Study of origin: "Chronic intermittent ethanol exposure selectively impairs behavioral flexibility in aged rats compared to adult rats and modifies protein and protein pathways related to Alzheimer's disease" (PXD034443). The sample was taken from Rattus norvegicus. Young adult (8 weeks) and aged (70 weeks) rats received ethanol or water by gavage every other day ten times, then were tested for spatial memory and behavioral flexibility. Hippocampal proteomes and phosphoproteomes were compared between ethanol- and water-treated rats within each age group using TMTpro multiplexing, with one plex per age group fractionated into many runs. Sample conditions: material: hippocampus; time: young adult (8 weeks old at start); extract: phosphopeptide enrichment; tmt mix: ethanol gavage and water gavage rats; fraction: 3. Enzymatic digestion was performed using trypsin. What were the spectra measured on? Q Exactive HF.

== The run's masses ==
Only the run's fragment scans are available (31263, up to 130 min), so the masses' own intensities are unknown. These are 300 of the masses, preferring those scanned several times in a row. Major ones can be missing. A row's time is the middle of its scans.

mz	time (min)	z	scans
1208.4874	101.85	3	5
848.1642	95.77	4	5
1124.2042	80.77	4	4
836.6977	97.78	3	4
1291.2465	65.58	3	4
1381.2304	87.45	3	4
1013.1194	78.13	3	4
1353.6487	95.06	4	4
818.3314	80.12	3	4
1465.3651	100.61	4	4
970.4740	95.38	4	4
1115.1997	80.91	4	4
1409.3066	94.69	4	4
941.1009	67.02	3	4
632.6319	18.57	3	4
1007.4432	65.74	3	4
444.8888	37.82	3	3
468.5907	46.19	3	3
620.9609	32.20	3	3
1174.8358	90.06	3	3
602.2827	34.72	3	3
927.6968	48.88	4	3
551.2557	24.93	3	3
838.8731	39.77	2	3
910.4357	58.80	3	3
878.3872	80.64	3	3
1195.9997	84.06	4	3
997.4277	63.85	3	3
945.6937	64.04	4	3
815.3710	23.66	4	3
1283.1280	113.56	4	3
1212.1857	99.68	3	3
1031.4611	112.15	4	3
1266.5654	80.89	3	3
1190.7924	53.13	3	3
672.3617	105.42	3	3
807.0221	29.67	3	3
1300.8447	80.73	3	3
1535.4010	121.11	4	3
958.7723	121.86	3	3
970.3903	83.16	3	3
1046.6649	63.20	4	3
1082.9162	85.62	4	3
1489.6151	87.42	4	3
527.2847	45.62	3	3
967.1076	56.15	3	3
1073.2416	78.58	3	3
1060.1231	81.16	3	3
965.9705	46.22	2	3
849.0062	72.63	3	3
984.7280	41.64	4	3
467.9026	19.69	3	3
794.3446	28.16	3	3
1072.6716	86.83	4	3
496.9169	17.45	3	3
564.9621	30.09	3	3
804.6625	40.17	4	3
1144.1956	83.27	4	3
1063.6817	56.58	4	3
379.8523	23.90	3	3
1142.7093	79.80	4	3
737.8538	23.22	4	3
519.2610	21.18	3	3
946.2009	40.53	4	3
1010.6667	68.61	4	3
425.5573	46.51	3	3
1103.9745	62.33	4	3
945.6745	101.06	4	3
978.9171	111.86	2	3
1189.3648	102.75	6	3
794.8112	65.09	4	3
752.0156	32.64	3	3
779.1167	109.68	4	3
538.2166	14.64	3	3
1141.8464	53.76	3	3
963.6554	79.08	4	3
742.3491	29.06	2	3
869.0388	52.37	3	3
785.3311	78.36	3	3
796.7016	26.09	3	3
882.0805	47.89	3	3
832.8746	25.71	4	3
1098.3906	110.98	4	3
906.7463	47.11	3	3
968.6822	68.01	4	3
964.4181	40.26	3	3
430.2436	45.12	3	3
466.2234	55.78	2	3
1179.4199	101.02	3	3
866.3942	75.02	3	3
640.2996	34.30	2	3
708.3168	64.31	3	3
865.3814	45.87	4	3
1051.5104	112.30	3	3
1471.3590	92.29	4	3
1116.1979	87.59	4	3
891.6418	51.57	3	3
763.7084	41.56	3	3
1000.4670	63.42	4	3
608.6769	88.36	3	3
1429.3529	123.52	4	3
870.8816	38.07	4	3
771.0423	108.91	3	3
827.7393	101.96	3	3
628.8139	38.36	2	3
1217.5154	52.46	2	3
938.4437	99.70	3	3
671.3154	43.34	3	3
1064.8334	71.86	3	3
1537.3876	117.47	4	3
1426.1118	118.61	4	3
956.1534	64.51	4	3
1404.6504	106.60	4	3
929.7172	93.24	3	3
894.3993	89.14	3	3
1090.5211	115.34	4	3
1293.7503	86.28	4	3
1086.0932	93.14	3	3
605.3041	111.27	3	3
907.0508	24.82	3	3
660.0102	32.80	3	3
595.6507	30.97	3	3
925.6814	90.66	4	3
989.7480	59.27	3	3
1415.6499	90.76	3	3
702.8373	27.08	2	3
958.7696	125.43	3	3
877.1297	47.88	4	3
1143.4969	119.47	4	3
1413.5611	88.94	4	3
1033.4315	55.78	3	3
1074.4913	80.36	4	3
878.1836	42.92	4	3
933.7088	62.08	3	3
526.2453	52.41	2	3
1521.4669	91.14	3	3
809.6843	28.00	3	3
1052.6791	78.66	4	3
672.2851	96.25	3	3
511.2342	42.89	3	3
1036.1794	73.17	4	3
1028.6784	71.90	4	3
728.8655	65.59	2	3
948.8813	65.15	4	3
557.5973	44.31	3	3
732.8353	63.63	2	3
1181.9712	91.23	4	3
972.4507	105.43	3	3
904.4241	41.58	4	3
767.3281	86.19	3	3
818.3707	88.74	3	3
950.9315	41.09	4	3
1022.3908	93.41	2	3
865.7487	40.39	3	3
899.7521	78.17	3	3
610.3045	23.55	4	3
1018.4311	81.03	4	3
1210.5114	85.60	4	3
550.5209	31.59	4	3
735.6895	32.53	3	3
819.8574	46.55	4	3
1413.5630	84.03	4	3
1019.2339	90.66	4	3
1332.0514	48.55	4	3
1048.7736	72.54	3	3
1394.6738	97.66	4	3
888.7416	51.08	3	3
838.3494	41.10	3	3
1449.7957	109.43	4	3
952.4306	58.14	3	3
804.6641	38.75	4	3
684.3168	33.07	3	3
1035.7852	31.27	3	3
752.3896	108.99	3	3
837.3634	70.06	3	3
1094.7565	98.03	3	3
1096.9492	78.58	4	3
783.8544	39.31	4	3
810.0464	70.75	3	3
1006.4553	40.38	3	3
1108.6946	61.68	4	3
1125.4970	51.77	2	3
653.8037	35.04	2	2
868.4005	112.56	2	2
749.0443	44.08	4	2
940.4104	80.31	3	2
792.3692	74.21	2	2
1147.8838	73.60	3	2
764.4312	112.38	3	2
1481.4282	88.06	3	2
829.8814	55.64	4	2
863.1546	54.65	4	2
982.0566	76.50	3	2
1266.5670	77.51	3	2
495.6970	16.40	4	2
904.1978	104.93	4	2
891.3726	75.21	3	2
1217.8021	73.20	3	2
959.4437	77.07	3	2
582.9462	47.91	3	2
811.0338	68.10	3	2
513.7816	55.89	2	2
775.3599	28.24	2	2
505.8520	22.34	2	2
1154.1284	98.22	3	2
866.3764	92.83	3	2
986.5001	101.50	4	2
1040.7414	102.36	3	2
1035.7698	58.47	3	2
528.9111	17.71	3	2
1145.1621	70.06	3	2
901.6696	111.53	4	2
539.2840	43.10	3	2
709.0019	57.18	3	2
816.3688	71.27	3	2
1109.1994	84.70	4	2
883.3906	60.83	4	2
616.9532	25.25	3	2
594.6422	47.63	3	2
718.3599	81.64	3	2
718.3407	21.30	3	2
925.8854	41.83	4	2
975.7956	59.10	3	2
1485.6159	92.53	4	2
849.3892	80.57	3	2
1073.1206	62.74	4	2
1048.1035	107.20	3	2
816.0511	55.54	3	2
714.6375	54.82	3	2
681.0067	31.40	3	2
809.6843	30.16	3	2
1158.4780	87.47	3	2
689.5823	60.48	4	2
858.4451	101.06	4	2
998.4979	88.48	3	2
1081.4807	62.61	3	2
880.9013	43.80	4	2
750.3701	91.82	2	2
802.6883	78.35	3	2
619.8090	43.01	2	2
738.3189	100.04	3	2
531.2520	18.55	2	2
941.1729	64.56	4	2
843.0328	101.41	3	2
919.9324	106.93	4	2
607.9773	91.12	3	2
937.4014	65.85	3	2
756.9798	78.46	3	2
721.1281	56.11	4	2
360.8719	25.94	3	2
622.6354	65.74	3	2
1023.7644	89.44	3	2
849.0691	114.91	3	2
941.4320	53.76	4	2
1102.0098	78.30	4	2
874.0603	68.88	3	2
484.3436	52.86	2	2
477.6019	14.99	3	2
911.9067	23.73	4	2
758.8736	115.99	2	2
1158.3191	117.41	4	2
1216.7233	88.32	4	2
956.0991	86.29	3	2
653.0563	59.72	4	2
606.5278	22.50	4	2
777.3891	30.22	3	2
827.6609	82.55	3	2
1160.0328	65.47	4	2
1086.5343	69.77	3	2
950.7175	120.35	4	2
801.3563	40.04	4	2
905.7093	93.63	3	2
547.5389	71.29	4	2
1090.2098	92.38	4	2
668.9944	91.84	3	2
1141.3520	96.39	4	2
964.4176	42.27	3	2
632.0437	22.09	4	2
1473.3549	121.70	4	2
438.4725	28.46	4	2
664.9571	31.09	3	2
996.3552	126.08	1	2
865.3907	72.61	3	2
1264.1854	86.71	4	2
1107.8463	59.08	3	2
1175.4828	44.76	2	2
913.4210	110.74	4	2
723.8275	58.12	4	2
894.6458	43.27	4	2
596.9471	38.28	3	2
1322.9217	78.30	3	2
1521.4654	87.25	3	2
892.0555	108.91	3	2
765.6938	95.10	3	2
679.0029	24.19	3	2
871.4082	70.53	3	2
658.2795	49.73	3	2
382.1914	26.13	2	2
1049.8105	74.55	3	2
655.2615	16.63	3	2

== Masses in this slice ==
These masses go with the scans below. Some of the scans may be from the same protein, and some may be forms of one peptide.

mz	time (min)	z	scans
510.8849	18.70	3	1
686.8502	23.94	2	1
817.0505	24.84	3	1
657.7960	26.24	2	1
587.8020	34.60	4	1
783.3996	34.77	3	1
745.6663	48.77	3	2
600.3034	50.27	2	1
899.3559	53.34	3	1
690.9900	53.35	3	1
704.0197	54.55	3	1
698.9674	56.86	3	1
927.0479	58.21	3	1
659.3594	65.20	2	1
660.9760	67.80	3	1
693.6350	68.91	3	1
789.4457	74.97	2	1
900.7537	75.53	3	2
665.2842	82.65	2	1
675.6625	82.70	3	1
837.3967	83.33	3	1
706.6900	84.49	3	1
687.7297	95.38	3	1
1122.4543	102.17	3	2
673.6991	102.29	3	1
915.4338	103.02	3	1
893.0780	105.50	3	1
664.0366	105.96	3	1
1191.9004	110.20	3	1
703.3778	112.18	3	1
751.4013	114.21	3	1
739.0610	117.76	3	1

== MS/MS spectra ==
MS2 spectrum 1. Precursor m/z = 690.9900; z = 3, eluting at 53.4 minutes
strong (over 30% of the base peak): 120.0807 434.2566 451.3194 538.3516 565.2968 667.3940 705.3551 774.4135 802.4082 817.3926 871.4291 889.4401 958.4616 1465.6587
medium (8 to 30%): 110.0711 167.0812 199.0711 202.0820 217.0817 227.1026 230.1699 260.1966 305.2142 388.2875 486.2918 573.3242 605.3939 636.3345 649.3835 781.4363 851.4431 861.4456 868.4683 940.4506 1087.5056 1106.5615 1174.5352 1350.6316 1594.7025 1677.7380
Identified fragments:
199.0711	internal SE-H2O
202.0820	internal SN
217.0817	internal SE
305.2142	cleaved tag
434.2566	b1
451.3194	y1
538.3516	y2
565.2968	b2
636.3345	b3
649.3835	y3-H2O
667.3940	y3
705.3551	b4-H3PO4
781.4363	y4
802.4082	b5-H3PO4
851.4431	y5-NH3
868.4683	y5
889.4401	b6-H3PO4
Interpretation: [+304.2071]-EMAS[+79.9663]PSSESNESK[+304.2071] 0.98
Protein: SEC23-interacting protein (Sec23ip, A6IA18)

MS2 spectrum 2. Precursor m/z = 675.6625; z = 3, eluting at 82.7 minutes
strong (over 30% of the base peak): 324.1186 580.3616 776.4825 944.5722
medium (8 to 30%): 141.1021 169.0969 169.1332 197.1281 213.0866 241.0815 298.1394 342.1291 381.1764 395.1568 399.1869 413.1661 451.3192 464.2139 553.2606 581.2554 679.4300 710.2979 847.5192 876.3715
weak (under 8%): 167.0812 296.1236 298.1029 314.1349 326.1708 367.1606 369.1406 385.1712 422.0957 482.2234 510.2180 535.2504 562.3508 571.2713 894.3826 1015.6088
Identified fragments:
141.1021	internal AP-CO
169.0969	internal AP
169.1332	internal PV-CO
197.1281	internal PV
241.0815	b2-H3PO4
298.1394	internal PAE
326.1708	internal PVE
342.1291	b3-H3PO4
399.1869	internal ETAP
413.1661	b4-H3PO4
422.0957	b3-H2O
451.3192	y1
510.2180	b5-H3PO4
562.3508	y2-H2O
571.2713	internal PAETTA
580.3616	y2
581.2554	b6-H3PO4
679.4300	y3
710.2979	b7-H3PO4
776.4825	y4
847.5192	y5
944.5722	y6
1015.6088	y7
Interpretation: [+42.0106]-S[+79.9663]ETAPAETTAPAPVEK[+304.2071] 0.85; [+42.0106]-SET[+79.9663]APAETTAPAPVEK[+304.2071] 0.15
Protein: Histone H1.5 (H1-5, D3ZBN0)

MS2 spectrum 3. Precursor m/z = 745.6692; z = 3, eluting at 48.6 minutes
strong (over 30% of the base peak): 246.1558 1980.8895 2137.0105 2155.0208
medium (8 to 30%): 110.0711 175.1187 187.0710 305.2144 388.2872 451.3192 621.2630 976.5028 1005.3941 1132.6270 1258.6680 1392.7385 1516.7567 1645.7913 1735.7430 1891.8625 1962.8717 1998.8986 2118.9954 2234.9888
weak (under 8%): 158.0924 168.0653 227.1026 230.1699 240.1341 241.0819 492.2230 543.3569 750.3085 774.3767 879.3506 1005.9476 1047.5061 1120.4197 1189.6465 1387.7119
Identified fragments:
158.0924	y1-NH3
175.1187	y1
246.1558	y2
305.2144	cleaved tag
492.2230	y4
543.3569	b2-NH3
621.2630	y5
750.3085	y6
879.3506	y7
1005.3941	y9-H3PO4
1120.4197	y10-H3PO4
1132.6270	b7
1189.6465	b8
1258.6680	b9-H3PO4
1387.7119	b10-H3PO4
1516.7567	b11-H3PO4
1645.7913	b12-H3PO4
1891.8625	b14-H3PO4
2234.9888	parent
Interpretation: [+304.2071]-RVIENTDGS[+79.9663]EEEMDAR 0.99
Protein: Myosin-11 (Fragments) (Myh11, Q63862)

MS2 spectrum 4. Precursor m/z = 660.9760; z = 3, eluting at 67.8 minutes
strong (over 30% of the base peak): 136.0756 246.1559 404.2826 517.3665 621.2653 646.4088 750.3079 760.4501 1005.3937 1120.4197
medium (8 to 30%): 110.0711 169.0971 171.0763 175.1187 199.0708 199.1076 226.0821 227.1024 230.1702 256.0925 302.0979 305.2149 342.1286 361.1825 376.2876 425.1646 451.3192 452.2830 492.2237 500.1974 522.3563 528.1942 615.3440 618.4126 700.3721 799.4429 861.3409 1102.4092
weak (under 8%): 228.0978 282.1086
Compared with scan 3, this peptide measures about 254.08 Da lighter. The peaks in common include that scan's y1, y2, y4, y5 and y6.
Identified fragments:
171.0763	internal S[-18.0106]E-CO
175.1187	y1
199.0708	internal S[-18.0106]E
246.1559	y2
256.0925	internal GS[-18.0106]E
305.2149	cleaved tag
361.1825	y3
376.2876	a1
404.2826	b1
492.2237	y4
517.3665	b2
618.4126	a3
621.2653	y5
646.4088	b3
750.3079	y6
760.4501	b4
861.3409	y7-H2O
1005.3937	y9
1102.4092	y10-H2O
1120.4197	y10
Interpretation: [+304.2071]-VIENTDGS[-18.0106]EEEMDAR 0.70; [+304.2071]-VIENTDGSE[-18.0106]EEMDAR 0.20
Protein: Myosin-11 (Fragments) (Myh11, Q63862)

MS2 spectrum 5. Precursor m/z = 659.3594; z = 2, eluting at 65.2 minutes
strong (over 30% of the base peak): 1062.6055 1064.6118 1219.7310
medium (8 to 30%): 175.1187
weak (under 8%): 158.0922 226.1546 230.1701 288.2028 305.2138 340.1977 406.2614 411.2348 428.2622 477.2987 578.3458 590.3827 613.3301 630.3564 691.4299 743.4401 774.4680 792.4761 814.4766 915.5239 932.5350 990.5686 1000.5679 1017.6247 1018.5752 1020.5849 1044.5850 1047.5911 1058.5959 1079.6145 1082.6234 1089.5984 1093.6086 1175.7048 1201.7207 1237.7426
Identified fragments:
158.0922	y1-NH3
175.1187	y1
288.2028	y2
305.2138	cleaved tag
406.2614	b1
428.2622	y4-H3PO4
477.2987	b2
590.3827	b3
630.3564	y6-H3PO4
691.4299	b4
743.4401	y7-H3PO4
774.4680	b5-H2O
792.4761	b5
814.4766	y8-H3PO4
932.5350	b7-H3PO4
Interpretation: [+304.2071]-TAITTAS[+79.9663]IR 0.90
Protein: Hyccin PI4KA lipid kinase complex subunit 2 (Hycc2, A0ABK0LQQ4)

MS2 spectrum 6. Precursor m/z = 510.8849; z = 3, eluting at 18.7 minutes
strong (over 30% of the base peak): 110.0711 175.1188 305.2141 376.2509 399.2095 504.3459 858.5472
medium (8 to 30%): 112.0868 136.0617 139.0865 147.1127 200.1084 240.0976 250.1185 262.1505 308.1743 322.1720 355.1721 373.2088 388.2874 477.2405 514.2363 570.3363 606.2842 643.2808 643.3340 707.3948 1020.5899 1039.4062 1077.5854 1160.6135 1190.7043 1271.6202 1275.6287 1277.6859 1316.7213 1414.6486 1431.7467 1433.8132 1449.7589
Identified fragments:
110.0711	imm H
112.0868	imm R-NH3
175.1188	y1
200.1084	y3++
262.1505	y2
305.2141	cleaved tag
376.2509	b1
399.2095	y3
514.2363	y4
643.2808	y5
Interpretation: [+304.2071]-ASS[+79.9663]EEEDHSR 0.65; [+304.2071]-AS[+79.9663]SEEEDHSR 0.30
Protein: Ankyrin 3 (Ank3, A0ABK0M8U1)

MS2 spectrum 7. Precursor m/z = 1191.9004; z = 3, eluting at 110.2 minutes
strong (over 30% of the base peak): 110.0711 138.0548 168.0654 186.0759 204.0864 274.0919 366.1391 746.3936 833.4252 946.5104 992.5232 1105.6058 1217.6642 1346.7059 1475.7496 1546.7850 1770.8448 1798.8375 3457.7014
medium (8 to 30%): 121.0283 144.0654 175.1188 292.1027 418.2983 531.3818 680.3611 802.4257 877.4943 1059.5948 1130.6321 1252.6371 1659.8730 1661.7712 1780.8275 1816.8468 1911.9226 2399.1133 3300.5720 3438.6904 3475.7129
Identified fragments:
110.0711	imm H
175.1188	y1
418.2983	b1
531.3818	b2
746.3936	y6
833.4252	y7
877.4943	b6
946.5104	y8
992.5232	b7
1059.5948	y9
1105.6058	b8
1130.6321	y10
1217.6642	y11
1346.7059	y12
1475.7496	y13
1546.7850	y14
1659.8730	y15
1816.8468	b15-H3PO4
Interpretation: [+304.2071]-LLGSSDDLSS[+79.9663]DSESHIAEESALLSPQQAFR 0.30; [+304.2071]-LLGSSDDLSSDS[+79.9663]ESHIAEESALLSPQQAFR 0.30; [+304.2071]-LLGSSDDLSSDSES[+79.9663]HIAEESALLSPQQAFR 0.25; [+304.2071]-LLGSSDDLS[+79.9663]SDSESHIAEESALLSPQQAFR 0.15
Protein: TBC1 domain family member 1 (Tbc1d1, A0A8I5ZMX5)

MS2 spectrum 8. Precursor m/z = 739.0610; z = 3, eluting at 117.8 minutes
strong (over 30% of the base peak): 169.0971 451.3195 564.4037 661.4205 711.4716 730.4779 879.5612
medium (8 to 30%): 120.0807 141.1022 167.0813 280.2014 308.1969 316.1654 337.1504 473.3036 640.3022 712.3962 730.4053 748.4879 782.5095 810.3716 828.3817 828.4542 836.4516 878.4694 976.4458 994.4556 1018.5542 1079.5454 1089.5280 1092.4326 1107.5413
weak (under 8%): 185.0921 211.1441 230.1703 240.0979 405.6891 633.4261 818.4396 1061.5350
Identified fragments:
120.0807	imm F
141.1022	internal PA-CO
167.0813	internal PS-H2O
169.0971	internal PA
185.0921	internal PS
211.1441	internal LP
316.1654	internal PAF
451.3195	y1
473.3036	b2-H3PO4
564.4037	y2
640.3022	b3-H2O
711.4716	y3
782.5095	y4
828.3817	b5-H3PO4
879.5612	y5
1092.4326	b7-H2O
Interpretation: [+304.2071]-S[+79.9663]VSTS[+79.9663]PSILPAFLK[+304.2071] 0.45; [+304.2071]-S[+79.9663]VS[+79.9663]TSPSILPAFLK[+304.2071] 0.30; [+304.2071]-SVS[+79.9663]TS[+79.9663]PSILPAFLK[+304.2071] 0.10; [+304.2071]-S[+79.9663]VST[+79.9663]SPSILPAFLK[+304.2071] 0.05
Protein: GPRIN family member 3 (Gprin3, A0ABK0LZG4)

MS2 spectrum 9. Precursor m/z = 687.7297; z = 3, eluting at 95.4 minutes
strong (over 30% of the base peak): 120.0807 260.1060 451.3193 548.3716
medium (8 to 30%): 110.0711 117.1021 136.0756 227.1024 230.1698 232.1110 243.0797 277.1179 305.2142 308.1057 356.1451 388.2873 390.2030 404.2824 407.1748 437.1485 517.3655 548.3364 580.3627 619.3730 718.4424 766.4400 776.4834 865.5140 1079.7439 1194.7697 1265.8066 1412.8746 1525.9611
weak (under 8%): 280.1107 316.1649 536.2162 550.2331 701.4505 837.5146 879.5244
Identified fragments:
120.0807	imm F
232.1110	a2
260.1060	b2
277.1179	internal FE
280.1107	internal C[+57.0215]F-CO
305.2142	cleaved tag
308.1057	internal C[+57.0215]F
390.2030	internal FEL
407.1748	b3
437.1485	internal C[+57.0215]FE
451.3193	y1
536.2162	b4
548.3364	internal DK[+304.2071]
548.3716	y2
550.2331	internal C[+57.0215]FEL
619.3730	internal ADK[+304.2071]
718.4424	internal ADK[+304.2071]V
766.4400	internal FADK[+304.2071]
1079.7439	y4
1194.7697	y5
1265.8066	y6
1412.8746	y7
1525.9611	y8
Interpretation: VC[+57.0215]FELFADK[+304.2071]VPK[+304.2071] 0.99
Protein: Peptidyl-prolyl cis-trans isomerase A (Ppia, P10111)

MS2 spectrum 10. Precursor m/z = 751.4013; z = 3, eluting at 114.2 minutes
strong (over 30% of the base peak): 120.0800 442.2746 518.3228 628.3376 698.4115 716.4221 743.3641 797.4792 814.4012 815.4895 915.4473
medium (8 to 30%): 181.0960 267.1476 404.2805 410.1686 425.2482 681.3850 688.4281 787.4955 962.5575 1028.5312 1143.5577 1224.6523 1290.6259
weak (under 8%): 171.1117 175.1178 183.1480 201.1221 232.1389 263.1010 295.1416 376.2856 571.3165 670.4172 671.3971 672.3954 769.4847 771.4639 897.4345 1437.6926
Identified fragments:
120.0800	imm F
171.1117	internal LG
175.1178	y1
201.1221	internal TV
232.1389	y2
263.1010	internal FD
267.1476	internal FF-CO
295.1416	internal FF
376.2856	a1
404.2805	b1
410.1686	internal FFD
425.2482	y4-NH3
442.2746	y4
518.3228	b2
571.3165	y5
628.3376	y6
688.4281	a4
698.4115	b4-H2O
716.4221	b4
743.3641	y7
787.4955	a5
797.4792	b5-H2O
814.4012	y8
815.4895	b5
897.4345	y9-H2O
915.4473	y9
962.5575	b6
1028.5312	y10
1143.5577	y11
1224.6523	b8
1290.6259	y12
1437.6926	y13
Interpretation: [+304.2071]-VNPTVFFDITADGEPLGR 0.99
Protein: Peptidyl-prolyl cis-trans isomerase A (Ppia, P10111)

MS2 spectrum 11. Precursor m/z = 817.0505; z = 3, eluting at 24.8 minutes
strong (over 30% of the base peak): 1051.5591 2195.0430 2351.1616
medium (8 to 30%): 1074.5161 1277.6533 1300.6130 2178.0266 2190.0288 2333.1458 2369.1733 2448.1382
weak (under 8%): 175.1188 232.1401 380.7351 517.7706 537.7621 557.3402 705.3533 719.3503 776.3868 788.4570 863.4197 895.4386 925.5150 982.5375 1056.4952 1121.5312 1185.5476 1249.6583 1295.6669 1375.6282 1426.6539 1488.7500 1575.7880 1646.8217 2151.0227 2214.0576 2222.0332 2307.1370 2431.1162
Identified fragments:
175.1188	y1
232.1401	y2
537.7621	y11++
705.3533	y7
776.3868	y8
788.4570	b4
863.4197	y9
925.5150	b5
982.5375	b6
1051.5591	b7-H3PO4
1074.5161	y11
1185.5476	y12-H2O
1277.6533	b9-H3PO4
1300.6130	y13
1375.6282	b9
1426.6539	y15-H3PO4
1488.7500	b11-H3PO4
1575.7880	b12-H3PO4
1646.8217	b13-H3PO4
Interpretation: [+304.2071]-RTPEHGS[+79.9663]PEPNSAAATTEGR 0.99
Protein: Hyccin PI4KA lipid kinase complex subunit 2 (Hycc2, A0ABK0LQQ4)

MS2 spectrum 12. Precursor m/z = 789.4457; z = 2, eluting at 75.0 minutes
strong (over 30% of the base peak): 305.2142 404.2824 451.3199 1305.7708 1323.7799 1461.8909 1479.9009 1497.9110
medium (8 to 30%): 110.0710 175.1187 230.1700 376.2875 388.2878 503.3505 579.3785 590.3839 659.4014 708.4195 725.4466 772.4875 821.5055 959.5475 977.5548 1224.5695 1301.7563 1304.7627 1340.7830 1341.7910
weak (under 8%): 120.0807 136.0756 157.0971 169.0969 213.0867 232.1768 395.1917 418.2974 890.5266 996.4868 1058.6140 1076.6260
Identified fragments:
305.2142	cleaved tag
376.2875	a1
404.2824	b1
451.3199	y1
503.3505	b2
579.3785	y2
590.3839	b3
659.4014	b4-H3PO4
708.4195	y3
772.4875	b5-H3PO4
821.5055	y4
890.5266	y5-H3PO4
977.5548	y6-H3PO4
1076.6260	y7-H3PO4
Interpretation: [+304.2071]-VVSS[+79.9663]IEQK[+304.2071] 0.99
Protein: 14-3-3 protein zeta/delta (Ywhaz, P63102)

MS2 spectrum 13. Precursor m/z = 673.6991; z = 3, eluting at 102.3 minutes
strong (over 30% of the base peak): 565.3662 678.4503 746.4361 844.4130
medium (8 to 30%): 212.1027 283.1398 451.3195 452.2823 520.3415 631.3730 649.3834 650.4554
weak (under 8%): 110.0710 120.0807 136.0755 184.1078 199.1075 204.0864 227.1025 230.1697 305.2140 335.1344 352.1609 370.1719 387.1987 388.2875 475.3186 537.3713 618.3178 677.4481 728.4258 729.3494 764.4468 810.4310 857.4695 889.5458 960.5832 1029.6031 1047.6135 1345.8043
Identified fragments:
120.0807	imm F
184.1078	internal PN-CO
199.1075	internal PE-CO
212.1027	internal PN
227.1025	internal PE
283.1398	internal PNA
305.2140	cleaved tag
370.1719	internal PNAS
451.3195	y1
452.2823	b1
520.3415	y2-H3PO4
537.3713	a2
565.3662	b2
618.3178	y2
649.3834	y3-H3PO4
650.4554	a3
678.4503	b3
729.3494	y3-H2O
746.4361	y4-H3PO4
844.4130	y4
889.5458	b5
960.5832	b6
1029.6031	b7-H2O
1047.6135	b7
Interpretation: [+304.2071]-FLIPNASQPES[+79.9663]K[+304.2071] 0.99
Protein: 14-3-3 protein zeta/delta (Ywhaz, P63102)

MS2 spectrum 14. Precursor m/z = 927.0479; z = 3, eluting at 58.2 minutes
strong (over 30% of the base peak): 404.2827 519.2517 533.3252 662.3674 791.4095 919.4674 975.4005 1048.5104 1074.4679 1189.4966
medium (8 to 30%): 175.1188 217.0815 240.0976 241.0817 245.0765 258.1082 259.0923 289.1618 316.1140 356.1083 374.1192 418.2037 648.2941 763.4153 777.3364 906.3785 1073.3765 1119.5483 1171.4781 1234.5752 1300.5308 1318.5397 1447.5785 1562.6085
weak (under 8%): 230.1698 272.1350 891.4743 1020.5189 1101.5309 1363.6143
Identified fragments:
175.1188	y1
217.0815	internal DE-CO
240.0976	internal EQ-H2O
241.0817	internal EE-H2O
245.0765	internal DE
258.1082	internal EQ
259.0923	internal EE
272.1350	y2-NH3
289.1618	y2
316.1140	internal EAD
356.1083	internal DEE-H2O
374.1192	internal DEE
404.2827	b1
418.2037	y3
519.2517	y4
533.3252	b2
648.2941	y5
662.3674	b3
763.4153	a4
777.3364	y6
791.4095	b4
891.4743	a5
906.3785	y7
919.4674	b5
975.4005	y8-H3PO4
1020.5189	a6
1048.5104	b6
1073.3765	y8
1074.4679	y9-H3PO4
1101.5309	b7-H2O
1119.5483	b7
1189.4966	y10-H3PO4
1234.5752	b8
1318.5397	y11-H3PO4
1363.6143	b9
1447.5785	y12-H3PO4
1562.6085	y13-H3PO4
Interpretation: [+304.2071]-VEEEQEADEEDVS[+79.9663]EEETENR 0.99
Protein: Thioredoxin-related transmembrane protein 1 (Tmx1, A0A8I6A1Z5)

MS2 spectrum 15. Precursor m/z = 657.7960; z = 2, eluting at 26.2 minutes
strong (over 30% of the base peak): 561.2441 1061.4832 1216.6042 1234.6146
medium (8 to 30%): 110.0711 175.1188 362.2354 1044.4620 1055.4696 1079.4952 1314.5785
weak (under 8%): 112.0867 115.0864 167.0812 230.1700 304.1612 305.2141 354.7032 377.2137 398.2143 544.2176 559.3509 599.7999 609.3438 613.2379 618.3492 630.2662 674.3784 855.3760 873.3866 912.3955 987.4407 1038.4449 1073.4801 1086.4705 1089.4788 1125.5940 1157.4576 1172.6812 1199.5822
Identified fragments:
112.0867	imm R-NH3
175.1188	y1
304.1612	y2
305.2141	cleaved tag
362.2354	b1
544.2176	y4-NH3
559.3509	a3
561.2441	y4
630.2662	y5-H3PO4
855.3760	y7-H3PO4
1314.5785	parent
Interpretation: [+304.2071]-GPQS[+79.9663]PC[+57.0215]ER 0.99
Protein: Ankyrin 3 (Ank3, A0ABK0M8U1)

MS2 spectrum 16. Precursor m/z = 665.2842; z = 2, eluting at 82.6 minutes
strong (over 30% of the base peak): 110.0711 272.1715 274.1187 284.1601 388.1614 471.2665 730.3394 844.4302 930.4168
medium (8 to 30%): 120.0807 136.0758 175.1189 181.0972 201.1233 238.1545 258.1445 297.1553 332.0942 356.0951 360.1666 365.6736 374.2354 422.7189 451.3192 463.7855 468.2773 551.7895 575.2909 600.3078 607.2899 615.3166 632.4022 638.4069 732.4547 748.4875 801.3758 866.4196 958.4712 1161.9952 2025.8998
Identified fragments:
136.0758	imm Y
201.1233	y2-H3PO4
468.2773	b1
615.3166	b2
730.3394	b3
801.3758	b4
866.4196	b5-CH4SO
930.4168	b5
Interpretation: [+304.2071]-YM[+15.9949]DAETS[+79.9663]L 0.90; [+304.2071]-YM[+15.9949]DAET[+79.9663]SL 0.05
Protein: Sodium bicarbonate cotransporter 3 (Slc4a7, Q9R1N3)

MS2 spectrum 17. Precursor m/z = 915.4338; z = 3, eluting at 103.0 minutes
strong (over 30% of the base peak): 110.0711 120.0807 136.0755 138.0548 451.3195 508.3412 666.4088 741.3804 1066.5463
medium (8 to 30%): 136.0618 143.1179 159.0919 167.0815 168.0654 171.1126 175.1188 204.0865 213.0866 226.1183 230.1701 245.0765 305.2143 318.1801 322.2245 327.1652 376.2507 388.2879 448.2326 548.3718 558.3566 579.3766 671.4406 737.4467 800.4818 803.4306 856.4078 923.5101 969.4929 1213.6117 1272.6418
Identified fragments:
110.0711	imm H
120.0807	imm F
175.1188	y1
305.2143	cleaved tag
376.2507	b1
448.2326	y3
558.3566	b3-H3PO4
671.4406	b4-H3PO4
741.3804	y6
800.4818	b5-H3PO4
856.4078	y7
969.4929	b6
1066.5463	y9
1213.6117	y10
1272.6418	b10-H3PO4
Interpretation: [+304.2071]-ALS[+79.9663]IEADDNGC[+57.0215]FPLDGHVLC[+57.0215]R selected as M+1 0.85; [+304.2071]-ALS[+79.9663]IEADDN[+0.9840]GC[+57.0215]FPLDGHVLC[+57.0215]R 0.05
Protein: Zyxin (Zyx, D4A7U1)

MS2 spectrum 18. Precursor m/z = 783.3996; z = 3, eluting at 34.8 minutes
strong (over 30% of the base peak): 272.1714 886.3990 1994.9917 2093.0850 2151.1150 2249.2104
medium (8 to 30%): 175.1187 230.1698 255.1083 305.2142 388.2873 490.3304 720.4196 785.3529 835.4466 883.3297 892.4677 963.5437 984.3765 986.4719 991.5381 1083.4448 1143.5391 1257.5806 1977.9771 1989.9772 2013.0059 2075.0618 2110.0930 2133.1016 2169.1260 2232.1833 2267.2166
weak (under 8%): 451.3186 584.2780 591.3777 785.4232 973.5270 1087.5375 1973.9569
Identified fragments:
175.1187	y1
272.1714	y5-H2O++
305.2142	cleaved tag
785.4232	y7
991.5381	a3
1087.5375	y10
1973.9569	b12
Interpretation: [+304.2071]-K[+304.2071]DS[+79.9663]QNSSQHSVSSLR 0.50; [+304.2071]-K[+304.2071]DSQNSS[+79.9663]QHSVSSLR 0.20; [+304.2071]-K[+304.2071]DSQNS[+79.9663]SQHSVSSLR 0.10
Protein: Membrane-associated guanylate kinase, WW and PDZ domain-containing protein 1 (Magi1, Q4L1J4)

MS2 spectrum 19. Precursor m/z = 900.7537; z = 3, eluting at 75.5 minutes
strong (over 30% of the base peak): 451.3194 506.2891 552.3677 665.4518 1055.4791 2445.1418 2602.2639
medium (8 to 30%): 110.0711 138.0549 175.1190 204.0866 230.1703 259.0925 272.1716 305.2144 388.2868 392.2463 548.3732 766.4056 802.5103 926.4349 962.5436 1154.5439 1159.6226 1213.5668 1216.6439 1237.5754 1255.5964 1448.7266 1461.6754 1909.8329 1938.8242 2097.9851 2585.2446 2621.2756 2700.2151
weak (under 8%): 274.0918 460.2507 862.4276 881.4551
Identified fragments:
110.0711	imm H
305.2144	cleaved tag
392.2463	b1
451.3194	y1
506.2891	b2
552.3677	y2
665.4518	y3
766.4056	b4
802.5103	y4
926.4349	b5
962.5436	y5
1055.4791	b6
1154.5439	b7
1159.6226	y7-H3PO4
1216.6439	y8-H3PO4
1237.5754	b8-H2O
1255.5964	b8
1448.7266	y10-H3PO4
Interpretation: [+304.2071]-SNPYC[+57.0215]EVTMGS[+79.9663]QC[+57.0215]HITK[+304.2071] 0.99
Protein: Intersectin-1 (Itsn1, Q9WVE9)

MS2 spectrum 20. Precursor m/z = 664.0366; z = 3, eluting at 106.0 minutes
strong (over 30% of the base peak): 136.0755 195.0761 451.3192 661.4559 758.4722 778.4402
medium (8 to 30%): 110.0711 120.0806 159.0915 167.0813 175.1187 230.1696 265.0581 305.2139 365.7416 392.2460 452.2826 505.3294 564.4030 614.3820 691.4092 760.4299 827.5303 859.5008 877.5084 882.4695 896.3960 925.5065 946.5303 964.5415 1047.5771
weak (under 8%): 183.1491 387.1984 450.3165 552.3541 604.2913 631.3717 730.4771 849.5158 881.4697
Identified fragments:
159.0915	imm W
265.0581	internal PS[+79.9663]
305.2139	cleaved tag
365.7416	y4-H3PO4++
392.2460	b1
451.3192	y1
505.3294	b2
564.4030	y2
631.3717	parent-H3PO4+++
661.4559	y3
691.4092	b3
730.4771	y4-H3PO4
760.4299	b4-H2O
778.4402	b4
827.5303	y5-H3PO4
849.5158	a5
859.5008	b5-H2O
877.5084	b5
925.5065	y5
946.5303	b6-H2O
964.5415	b6
1047.5771	b7-H2O
Interpretation: [+304.2071]-SIWSVSTPS[+79.9663]PIK[+304.2071] 0.99
Protein: Ankyrin 3 (Ank3, A0ABK0M8U1)

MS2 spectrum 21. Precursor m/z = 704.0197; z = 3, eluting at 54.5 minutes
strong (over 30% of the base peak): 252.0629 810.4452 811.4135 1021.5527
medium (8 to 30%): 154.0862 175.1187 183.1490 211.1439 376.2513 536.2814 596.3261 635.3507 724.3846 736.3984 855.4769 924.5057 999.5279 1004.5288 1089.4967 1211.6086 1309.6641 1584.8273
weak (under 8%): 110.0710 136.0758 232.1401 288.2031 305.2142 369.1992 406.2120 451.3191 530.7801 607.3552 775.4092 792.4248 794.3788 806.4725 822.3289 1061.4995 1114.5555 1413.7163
Identified fragments: no ion series assigned
Interpretation: unknown

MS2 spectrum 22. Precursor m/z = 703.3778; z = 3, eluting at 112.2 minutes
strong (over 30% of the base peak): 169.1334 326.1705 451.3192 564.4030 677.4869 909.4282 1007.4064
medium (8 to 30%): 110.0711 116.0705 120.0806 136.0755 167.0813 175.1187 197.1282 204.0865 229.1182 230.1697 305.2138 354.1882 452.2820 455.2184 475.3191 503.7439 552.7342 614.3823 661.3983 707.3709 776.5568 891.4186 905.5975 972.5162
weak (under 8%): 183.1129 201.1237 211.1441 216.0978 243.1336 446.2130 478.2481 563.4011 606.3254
Identified fragments:
169.1334	internal PV-CO
197.1282	internal PV
201.1237	internal VE-CO
229.1182	internal VE
305.2138	cleaved tag
326.1705	internal PVE
451.3192	y1
564.4030	y2
606.3254	b3-H3PO4
677.4869	y3
707.3709	b4-H3PO4
776.5568	y4
905.5975	y5
909.4282	b6-H3PO4
1007.4064	b6
Interpretation: [+304.2071]-TMS[+79.9663]TSDPVEVLIK[+304.2071] 0.45; [+304.2071]-T[+79.9663]MSTSDPVEVLIK[+304.2071] 0.45; [+304.2071]-TMST[+79.9663]SDPVEVLIK[+304.2071] 0.05
Protein: Protein LYRIC (Mtdh, Q9Z1W6)

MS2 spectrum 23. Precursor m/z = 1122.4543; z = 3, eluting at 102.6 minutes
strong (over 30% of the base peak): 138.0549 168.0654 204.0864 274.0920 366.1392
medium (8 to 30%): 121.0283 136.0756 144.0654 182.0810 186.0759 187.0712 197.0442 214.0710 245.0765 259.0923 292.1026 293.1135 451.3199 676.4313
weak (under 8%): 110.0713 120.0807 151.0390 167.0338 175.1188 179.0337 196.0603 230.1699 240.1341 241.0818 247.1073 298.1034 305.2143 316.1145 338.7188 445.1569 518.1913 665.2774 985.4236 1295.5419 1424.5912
Identified fragments: no ion series assigned
Interpretation: none found

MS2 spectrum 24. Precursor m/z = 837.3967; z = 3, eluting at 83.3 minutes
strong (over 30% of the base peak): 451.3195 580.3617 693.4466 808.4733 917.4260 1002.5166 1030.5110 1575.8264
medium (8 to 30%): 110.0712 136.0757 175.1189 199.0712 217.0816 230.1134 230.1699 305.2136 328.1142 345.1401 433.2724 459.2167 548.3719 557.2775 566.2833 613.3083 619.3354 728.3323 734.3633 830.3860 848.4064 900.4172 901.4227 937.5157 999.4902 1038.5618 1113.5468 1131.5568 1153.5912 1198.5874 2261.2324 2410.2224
Identified fragments:
199.0712	internal DT-H2O
217.0816	internal DT
230.1134	internal TQ
305.2136	cleaved tag
345.1401	internal TQD
433.2724	b1
451.3195	y1
580.3617	y2
619.3354	b3
693.4466	y3
734.3633	b4
808.4733	y4
848.4064	b5
917.4260	b6-H3PO4
937.5157	y5
1030.5110	b7-H3PO4
1038.5618	y6
1131.5568	b8-H3PO4
1153.5912	y7
Interpretation: [+304.2071]-QGEDNS[+79.9663]ITQDTEDLEK[+304.2071] 0.99
Protein: Protein LYRIC (Mtdh, Q9Z1W6)

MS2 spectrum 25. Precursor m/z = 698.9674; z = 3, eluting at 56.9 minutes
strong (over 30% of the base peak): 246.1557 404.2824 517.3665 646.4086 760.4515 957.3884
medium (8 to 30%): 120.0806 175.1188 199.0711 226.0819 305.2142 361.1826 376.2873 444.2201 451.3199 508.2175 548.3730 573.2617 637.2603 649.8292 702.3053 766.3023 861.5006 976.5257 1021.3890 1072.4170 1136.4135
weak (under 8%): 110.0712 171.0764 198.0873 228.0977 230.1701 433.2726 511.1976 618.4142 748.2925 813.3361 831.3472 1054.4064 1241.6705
Identified fragments:
175.1188	y1
246.1557	y2
305.2142	cleaved tag
361.1826	y3
376.2873	a1
404.2824	b1
444.2201	y4-CH4SO
508.2175	y4
511.1976	y9-H3PO4++
517.3665	b2
573.2617	y5-CH4SO
618.4142	a3
637.2603	y5
646.4086	b3
702.3053	y6-CH4SO
748.2925	y6-H2O
760.4515	b4
766.3023	y6
831.3472	y7-CH4SO
861.5006	b5
976.5257	b6
1021.3890	y9-H3PO4
1136.4135	y10-H3PO4
Interpretation: [+304.2071]-VIENTDGS[+79.9663]EEEM[+15.9949]DAR 0.99
Protein: Myosin-11 (Fragments) (Myh11, Q63862)

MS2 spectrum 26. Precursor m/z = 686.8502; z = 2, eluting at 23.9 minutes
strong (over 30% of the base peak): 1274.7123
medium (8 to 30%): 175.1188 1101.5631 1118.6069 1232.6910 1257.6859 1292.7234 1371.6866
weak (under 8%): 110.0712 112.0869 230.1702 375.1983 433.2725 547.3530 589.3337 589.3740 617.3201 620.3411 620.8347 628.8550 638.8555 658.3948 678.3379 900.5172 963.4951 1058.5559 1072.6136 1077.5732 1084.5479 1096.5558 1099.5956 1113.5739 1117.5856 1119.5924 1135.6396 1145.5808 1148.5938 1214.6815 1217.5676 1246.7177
Identified fragments:
112.0869	imm R-NH3
175.1188	y1
375.1983	y3
433.2725	b1
589.3740	b2
617.3201	y5
658.3948	b3-H3PO4
678.3379	parent-NH3++
900.5172	b5-H3PO4
Interpretation: [+304.2071]-QRS[+79.9663]IEAER 0.90
Protein: Intersectin-1 (Itsn1, Q9WVE9)

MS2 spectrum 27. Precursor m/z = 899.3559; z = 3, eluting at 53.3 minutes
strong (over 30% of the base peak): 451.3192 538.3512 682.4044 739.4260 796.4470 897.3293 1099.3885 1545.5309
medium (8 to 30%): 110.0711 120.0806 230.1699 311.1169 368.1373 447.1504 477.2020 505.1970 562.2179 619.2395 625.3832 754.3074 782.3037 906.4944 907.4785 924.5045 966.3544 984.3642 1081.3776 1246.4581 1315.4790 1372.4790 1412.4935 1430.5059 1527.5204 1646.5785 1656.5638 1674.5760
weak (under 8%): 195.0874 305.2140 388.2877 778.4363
Identified fragments:
110.0711	imm H
120.0806	imm F
195.0874	internal HG
305.2140	cleaved tag
311.1169	b2
368.1373	b3
451.3192	y1
477.2020	a4
505.1970	b4
538.3512	y2
562.2179	b5
619.2395	b6
625.3832	y3
682.4044	y4
739.4260	y5
754.3074	a7
778.4363	y6-H2O
782.3037	b7
796.4470	y6
897.3293	b8
906.4944	y7-H2O
907.4785	y7-NH3
924.5045	y7
966.3544	b9-H2O
984.3642	b9
1081.3776	b10-H2O
1099.3885	b10
1246.4581	b11
1315.4790	b12-H3PO4
1430.5059	b13-H3PO4
1545.5309	b14-H3PO4
1674.5760	b15-H3PO4
Interpretation: [+42.0106]-MHGHGGYDSDFS[+79.9663]DDEQGGGSSK[+304.2071] 0.99
Protein: Protein FRA10AC1 homolog (Fra10ac1, Q5FVF1)

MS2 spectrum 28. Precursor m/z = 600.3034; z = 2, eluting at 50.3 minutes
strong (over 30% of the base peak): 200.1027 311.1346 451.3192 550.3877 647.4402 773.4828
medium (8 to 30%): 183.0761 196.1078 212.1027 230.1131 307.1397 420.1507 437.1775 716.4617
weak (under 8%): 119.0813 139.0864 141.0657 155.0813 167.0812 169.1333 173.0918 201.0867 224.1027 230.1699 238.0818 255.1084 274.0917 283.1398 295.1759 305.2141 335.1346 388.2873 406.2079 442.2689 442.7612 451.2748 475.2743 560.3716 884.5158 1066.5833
Identified fragments:
173.0918	a2
183.0761	b2-H2O
201.0867	b2
212.1027	internal TQ-H2O
230.1131	internal TQ
305.2141	cleaved tag
311.1346	b3-H2O
451.2748	y6-H3PO4++
451.3192	y1
550.3877	y2
647.4402	y3
716.4617	y4-H3PO4
773.4828	y5-H3PO4
Interpretation: [+42.0106]-GTQGS[+79.9663]PVK[+304.2071] 0.99
Protein: small monomeric GTPase (Rab40c, Q6Y2E6)

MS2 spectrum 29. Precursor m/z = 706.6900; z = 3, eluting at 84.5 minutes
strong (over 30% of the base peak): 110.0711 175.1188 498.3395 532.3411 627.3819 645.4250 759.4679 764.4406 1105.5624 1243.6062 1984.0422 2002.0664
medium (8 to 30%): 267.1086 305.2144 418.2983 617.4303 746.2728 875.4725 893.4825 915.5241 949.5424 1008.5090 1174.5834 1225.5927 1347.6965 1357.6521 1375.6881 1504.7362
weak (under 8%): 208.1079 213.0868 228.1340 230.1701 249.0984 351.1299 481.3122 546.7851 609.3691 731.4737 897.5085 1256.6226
Identified fragments:
110.0711	imm H
175.1188	y1
213.0868	internal PD
228.1340	internal NI
249.0984	internal EH-H2O
267.1086	internal EH
305.2144	cleaved tag
418.2983	b1
481.3122	y4-NH3
498.3395	y4
532.3411	b2
609.3691	y5-H2O
617.4303	a3
627.3819	y5
645.4250	b3
731.4737	a4
759.4679	b4
764.4406	y6
875.4725	y7-H2O
893.4825	y7
915.5241	b6-H3PO4
1008.5090	y8
1105.5624	y9
1174.5834	y10-H3PO4
Interpretation: [+304.2071]-LNINSS[+79.9663]PDEHEPLLR 0.95; [+304.2071]-LNINS[+79.9663]SPDEHEPLLR 0.05
Protein: receptor protein serine/threonine kinase (Bmpr2, F1LQC5)

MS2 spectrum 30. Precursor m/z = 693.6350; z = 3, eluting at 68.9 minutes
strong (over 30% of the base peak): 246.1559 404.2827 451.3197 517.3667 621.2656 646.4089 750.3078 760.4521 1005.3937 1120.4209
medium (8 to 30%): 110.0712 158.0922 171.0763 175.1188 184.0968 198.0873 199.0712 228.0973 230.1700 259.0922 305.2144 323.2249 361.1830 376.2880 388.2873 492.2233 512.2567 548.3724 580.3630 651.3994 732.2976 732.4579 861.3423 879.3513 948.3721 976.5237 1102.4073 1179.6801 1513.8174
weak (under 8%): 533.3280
Against scan 25, this peptide measures about 16.00 Da lighter. The peaks in common include scan 25's b1, b2, b3, b4, b6, y1, y2 and y3. Moved by the same mass: scan 25's y4 to 492.2233, y5 to 621.2656, y6 to 750.3078.
Identified fragments:
158.0922	y1-NH3
175.1188	y1
246.1559	y2
259.0922	internal EE
305.2144	cleaved tag
361.1830	y3
376.2880	a1
404.2827	b1
492.2233	y4
517.3667	b2
621.2656	y5
646.4089	b3
732.2976	y6-H2O
732.4579	a4
750.3078	y6
760.4521	b4
861.3423	y7-H2O
879.3513	y7
948.3721	y8-H3PO4
976.5237	b6
1005.3937	y9-H3PO4
1120.4209	y10-H3PO4
Interpretation: [+304.2071]-VIENTDGS[+79.9663]EEEMDAR 0.99
Protein: Myosin-11 (Fragments) (Myh11, Q63862)

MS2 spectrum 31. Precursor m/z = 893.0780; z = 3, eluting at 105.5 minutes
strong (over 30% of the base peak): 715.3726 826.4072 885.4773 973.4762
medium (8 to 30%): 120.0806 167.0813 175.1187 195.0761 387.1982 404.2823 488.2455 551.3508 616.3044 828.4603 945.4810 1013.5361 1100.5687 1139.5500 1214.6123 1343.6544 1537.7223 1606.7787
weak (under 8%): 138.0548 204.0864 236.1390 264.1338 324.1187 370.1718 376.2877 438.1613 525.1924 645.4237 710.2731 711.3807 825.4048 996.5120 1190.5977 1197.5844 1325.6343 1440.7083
Identified fragments:
120.0806	imm F
175.1187	y1
370.1718	y3-NH3
376.2877	a1
387.1982	y3
404.2823	b1
488.2455	y4
551.3508	b2
616.3044	y5
711.3807	b3
715.3726	y6
826.4072	b4
828.4603	y7
885.4773	y8
945.4810	a5
973.4762	b5
996.5120	y9-NH3
1013.5361	y9
1100.5687	y10
1139.5500	b7-H3PO4
1197.5844	y11-NH3
1214.6123	y11
1325.6343	y12-H2O
1343.6544	y12
1440.7083	y13
1606.7787	y15-H3PO4
Interpretation: [+304.2071]-VFC[+57.0215]DFPS[+79.9663]PENSQGIVQTPDR 0.99
Protein: GPRIN family member 3 (Gprin3, A0ABK0LZG4)

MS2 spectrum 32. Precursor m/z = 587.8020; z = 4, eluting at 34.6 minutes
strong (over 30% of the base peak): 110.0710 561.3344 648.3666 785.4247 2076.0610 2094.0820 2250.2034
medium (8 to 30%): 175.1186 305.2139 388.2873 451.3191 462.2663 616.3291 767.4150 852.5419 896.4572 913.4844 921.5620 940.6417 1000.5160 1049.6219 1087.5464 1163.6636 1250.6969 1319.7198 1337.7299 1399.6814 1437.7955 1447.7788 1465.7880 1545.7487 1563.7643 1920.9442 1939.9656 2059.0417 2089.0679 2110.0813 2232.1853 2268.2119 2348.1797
Identified fragments:
110.0710	imm H
175.1186	y1
305.2139	cleaved tag
462.2663	y4
561.3344	y5
648.3666	y6
767.4150	y7-H2O
785.4247	y7
852.5419	b2
896.4572	y8-NH3
913.4844	y8
921.5620	b3-H3PO4
1000.5160	y9
1049.6219	b4-H3PO4
1087.5464	y10
1163.6636	b5-H3PO4
1250.6969	b6-H3PO4
1337.7299	b7-H3PO4
1465.7880	b8-H3PO4
1545.7487	b8-H2O
1563.7643	b8
2348.1797	parent
Interpretation: [+304.2071]-K[+304.2071]DS[+79.9663]QNSSQHSVSSLR 0.99
Protein: Membrane-associated guanylate kinase, WW and PDZ domain-containing protein 1 (Magi1, Q4L1J4)

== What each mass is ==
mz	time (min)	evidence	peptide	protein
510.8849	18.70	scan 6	[+304.2071]-ASS[+79.9663]EEEDHSR (site uncertain)	Ank3
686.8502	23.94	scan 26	[+304.2071]-QRS[+79.9663]IEAER	Itsn1
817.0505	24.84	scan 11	[+304.2071]-RTPEHGS[+79.9663]PEPNSAAATTEGR	Hycc2
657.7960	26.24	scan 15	[+304.2071]-GPQS[+79.9663]PC[+57.0215]ER	Ank3
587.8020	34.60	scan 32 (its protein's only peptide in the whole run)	[+304.2071]-K[+304.2071]DS[+79.9663]QNSSQHSVSSLR	Magi1 (rests on one peptide)
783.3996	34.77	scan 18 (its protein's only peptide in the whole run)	[+304.2071]-K[+304.2071]DS[+79.9663]QNSSQHSVSSLR (site uncertain)	Magi1 (rests on one peptide)
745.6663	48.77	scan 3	[+304.2071]-RVIENTDGS[+79.9663]EEEMDAR	Myh11
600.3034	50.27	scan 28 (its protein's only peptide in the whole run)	[+42.0106]-GTQGS[+79.9663]PVK[+304.2071]	Rab40c (rests on one peptide)
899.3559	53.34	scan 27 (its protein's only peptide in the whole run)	[+42.0106]-MHGHGGYDSDFS[+79.9663]DDEQGGGSSK[+304.2071]	Fra10ac1 (rests on one peptide)
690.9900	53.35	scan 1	[+304.2071]-EMAS[+79.9663]PSSESNESK[+304.2071]	Sec23ip
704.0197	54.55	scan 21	not assigned	-
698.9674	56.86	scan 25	[+304.2071]-VIENTDGS[+79.9663]EEEM[+15.9949]DAR	Myh11
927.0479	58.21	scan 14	[+304.2071]-VEEEQEADEEDVS[+79.9663]EEETENR	Tmx1
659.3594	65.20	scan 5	[+304.2071]-TAITTAS[+79.9663]IR	Hycc2
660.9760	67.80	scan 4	[+304.2071]-VIENTDGS[-18.0106]EEEMDAR (site uncertain)	Myh11
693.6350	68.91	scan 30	[+304.2071]-VIENTDGS[+79.9663]EEEMDAR	Myh11
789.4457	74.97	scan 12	[+304.2071]-VVSS[+79.9663]IEQK[+304.2071]	Ywhaz
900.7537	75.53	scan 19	[+304.2071]-SNPYC[+57.0215]EVTMGS[+79.9663]QC[+57.0215]HITK[+304.2071]	Itsn1
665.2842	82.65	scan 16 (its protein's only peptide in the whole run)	[+304.2071]-YM[+15.9949]DAETS[+79.9663]L (site uncertain)	Slc4a7 (rests on one peptide)
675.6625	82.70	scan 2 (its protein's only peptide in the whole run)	[+42.0106]-S[+79.9663]ETAPAETTAPAPVEK[+304.2071] (site uncertain)	H1-5 (rests on one peptide)
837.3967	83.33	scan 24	[+304.2071]-QGEDNS[+79.9663]ITQDTEDLEK[+304.2071]	Mtdh
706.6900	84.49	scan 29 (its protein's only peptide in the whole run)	[+304.2071]-LNINSS[+79.9663]PDEHEPLLR (site uncertain)	Bmpr2 (rests on one peptide)
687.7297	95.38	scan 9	VC[+57.0215]FELFADK[+304.2071]VPK[+304.2071]	Ppia
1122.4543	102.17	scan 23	not assigned	-
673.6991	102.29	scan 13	[+304.2071]-FLIPNASQPES[+79.9663]K[+304.2071]	Ywhaz
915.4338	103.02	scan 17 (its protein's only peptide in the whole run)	[+304.2071]-ALS[+79.9663]IEADDNGC[+57.0215]FPLDGHVLC[+57.0215]R selected as M+1	Zyx (rests on one peptide)
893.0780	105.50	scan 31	[+304.2071]-VFC[+57.0215]DFPS[+79.9663]PENSQGIVQTPDR	Gprin3
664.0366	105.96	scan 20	[+304.2071]-SIWSVSTPS[+79.9663]PIK[+304.2071]	Ank3
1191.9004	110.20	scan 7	[+304.2071]-LLGSSDDLSS[+79.9663]DSESHIAEESALLSPQQAFR (site uncertain)	Tbc1d1
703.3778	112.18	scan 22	[+304.2071]-TMS[+79.9663]TSDPVEVLIK[+304.2071] (site uncertain)	Mtdh
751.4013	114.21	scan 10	[+304.2071]-VNPTVFFDITADGEPLGR	Ppia
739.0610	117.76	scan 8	[+304.2071]-S[+79.9663]VSTS[+79.9663]PSILPAFLK[+304.2071] (site uncertain)	Gprin3

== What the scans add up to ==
- Scans 3, 4, 25 and 30: 2 peptides of Myosin-11 (Fragments) (Myh11, Q63862). These scans cover residues 1301-1316 of its 1327 residues.
- Scans 5 and 11: 2 peptides of Hyccin PI4KA lipid kinase complex subunit 2 (Hycc2, A0ABK0LQQ4). These scans cover residues 315-323 and 369-388 of its 616 residues.
- Scans 6, 15 and 20: 3 peptides of Ankyrin 3 (Ank3, A0ABK0M8U1). These scans cover residues 1500-1511, 2176-2185 and 3998-4005 of its 4292 residues.
- Scans 8 and 31: 2 peptides of GPRIN family member 3 (Gprin3, A0ABK0LZG4). These scans cover residues 233-252 and 377-390 of its 812 residues.
- Scans 9 and 10: 2 peptides of Peptidyl-prolyl cis-trans isomerase A (Ppia, P10111). These scans cover residues 2-31 of its 164 residues.
- Scans 12 and 13: 2 peptides of 14-3-3 protein zeta/delta (Ywhaz, P63102). These scans cover residues 61-68 and 104-115 of its 245 residues.
- Scans 19 and 26: 2 peptides of Intersectin-1 (Itsn1, Q9WVE9). These scans cover residues 621-628 and 1609-1625 of its 1713 residues.
- Scans 22 and 24: 2 peptides of Protein LYRIC (Mtdh, Q9Z1W6). These scans cover residues 451-466 and 491-503 of its 581 residues.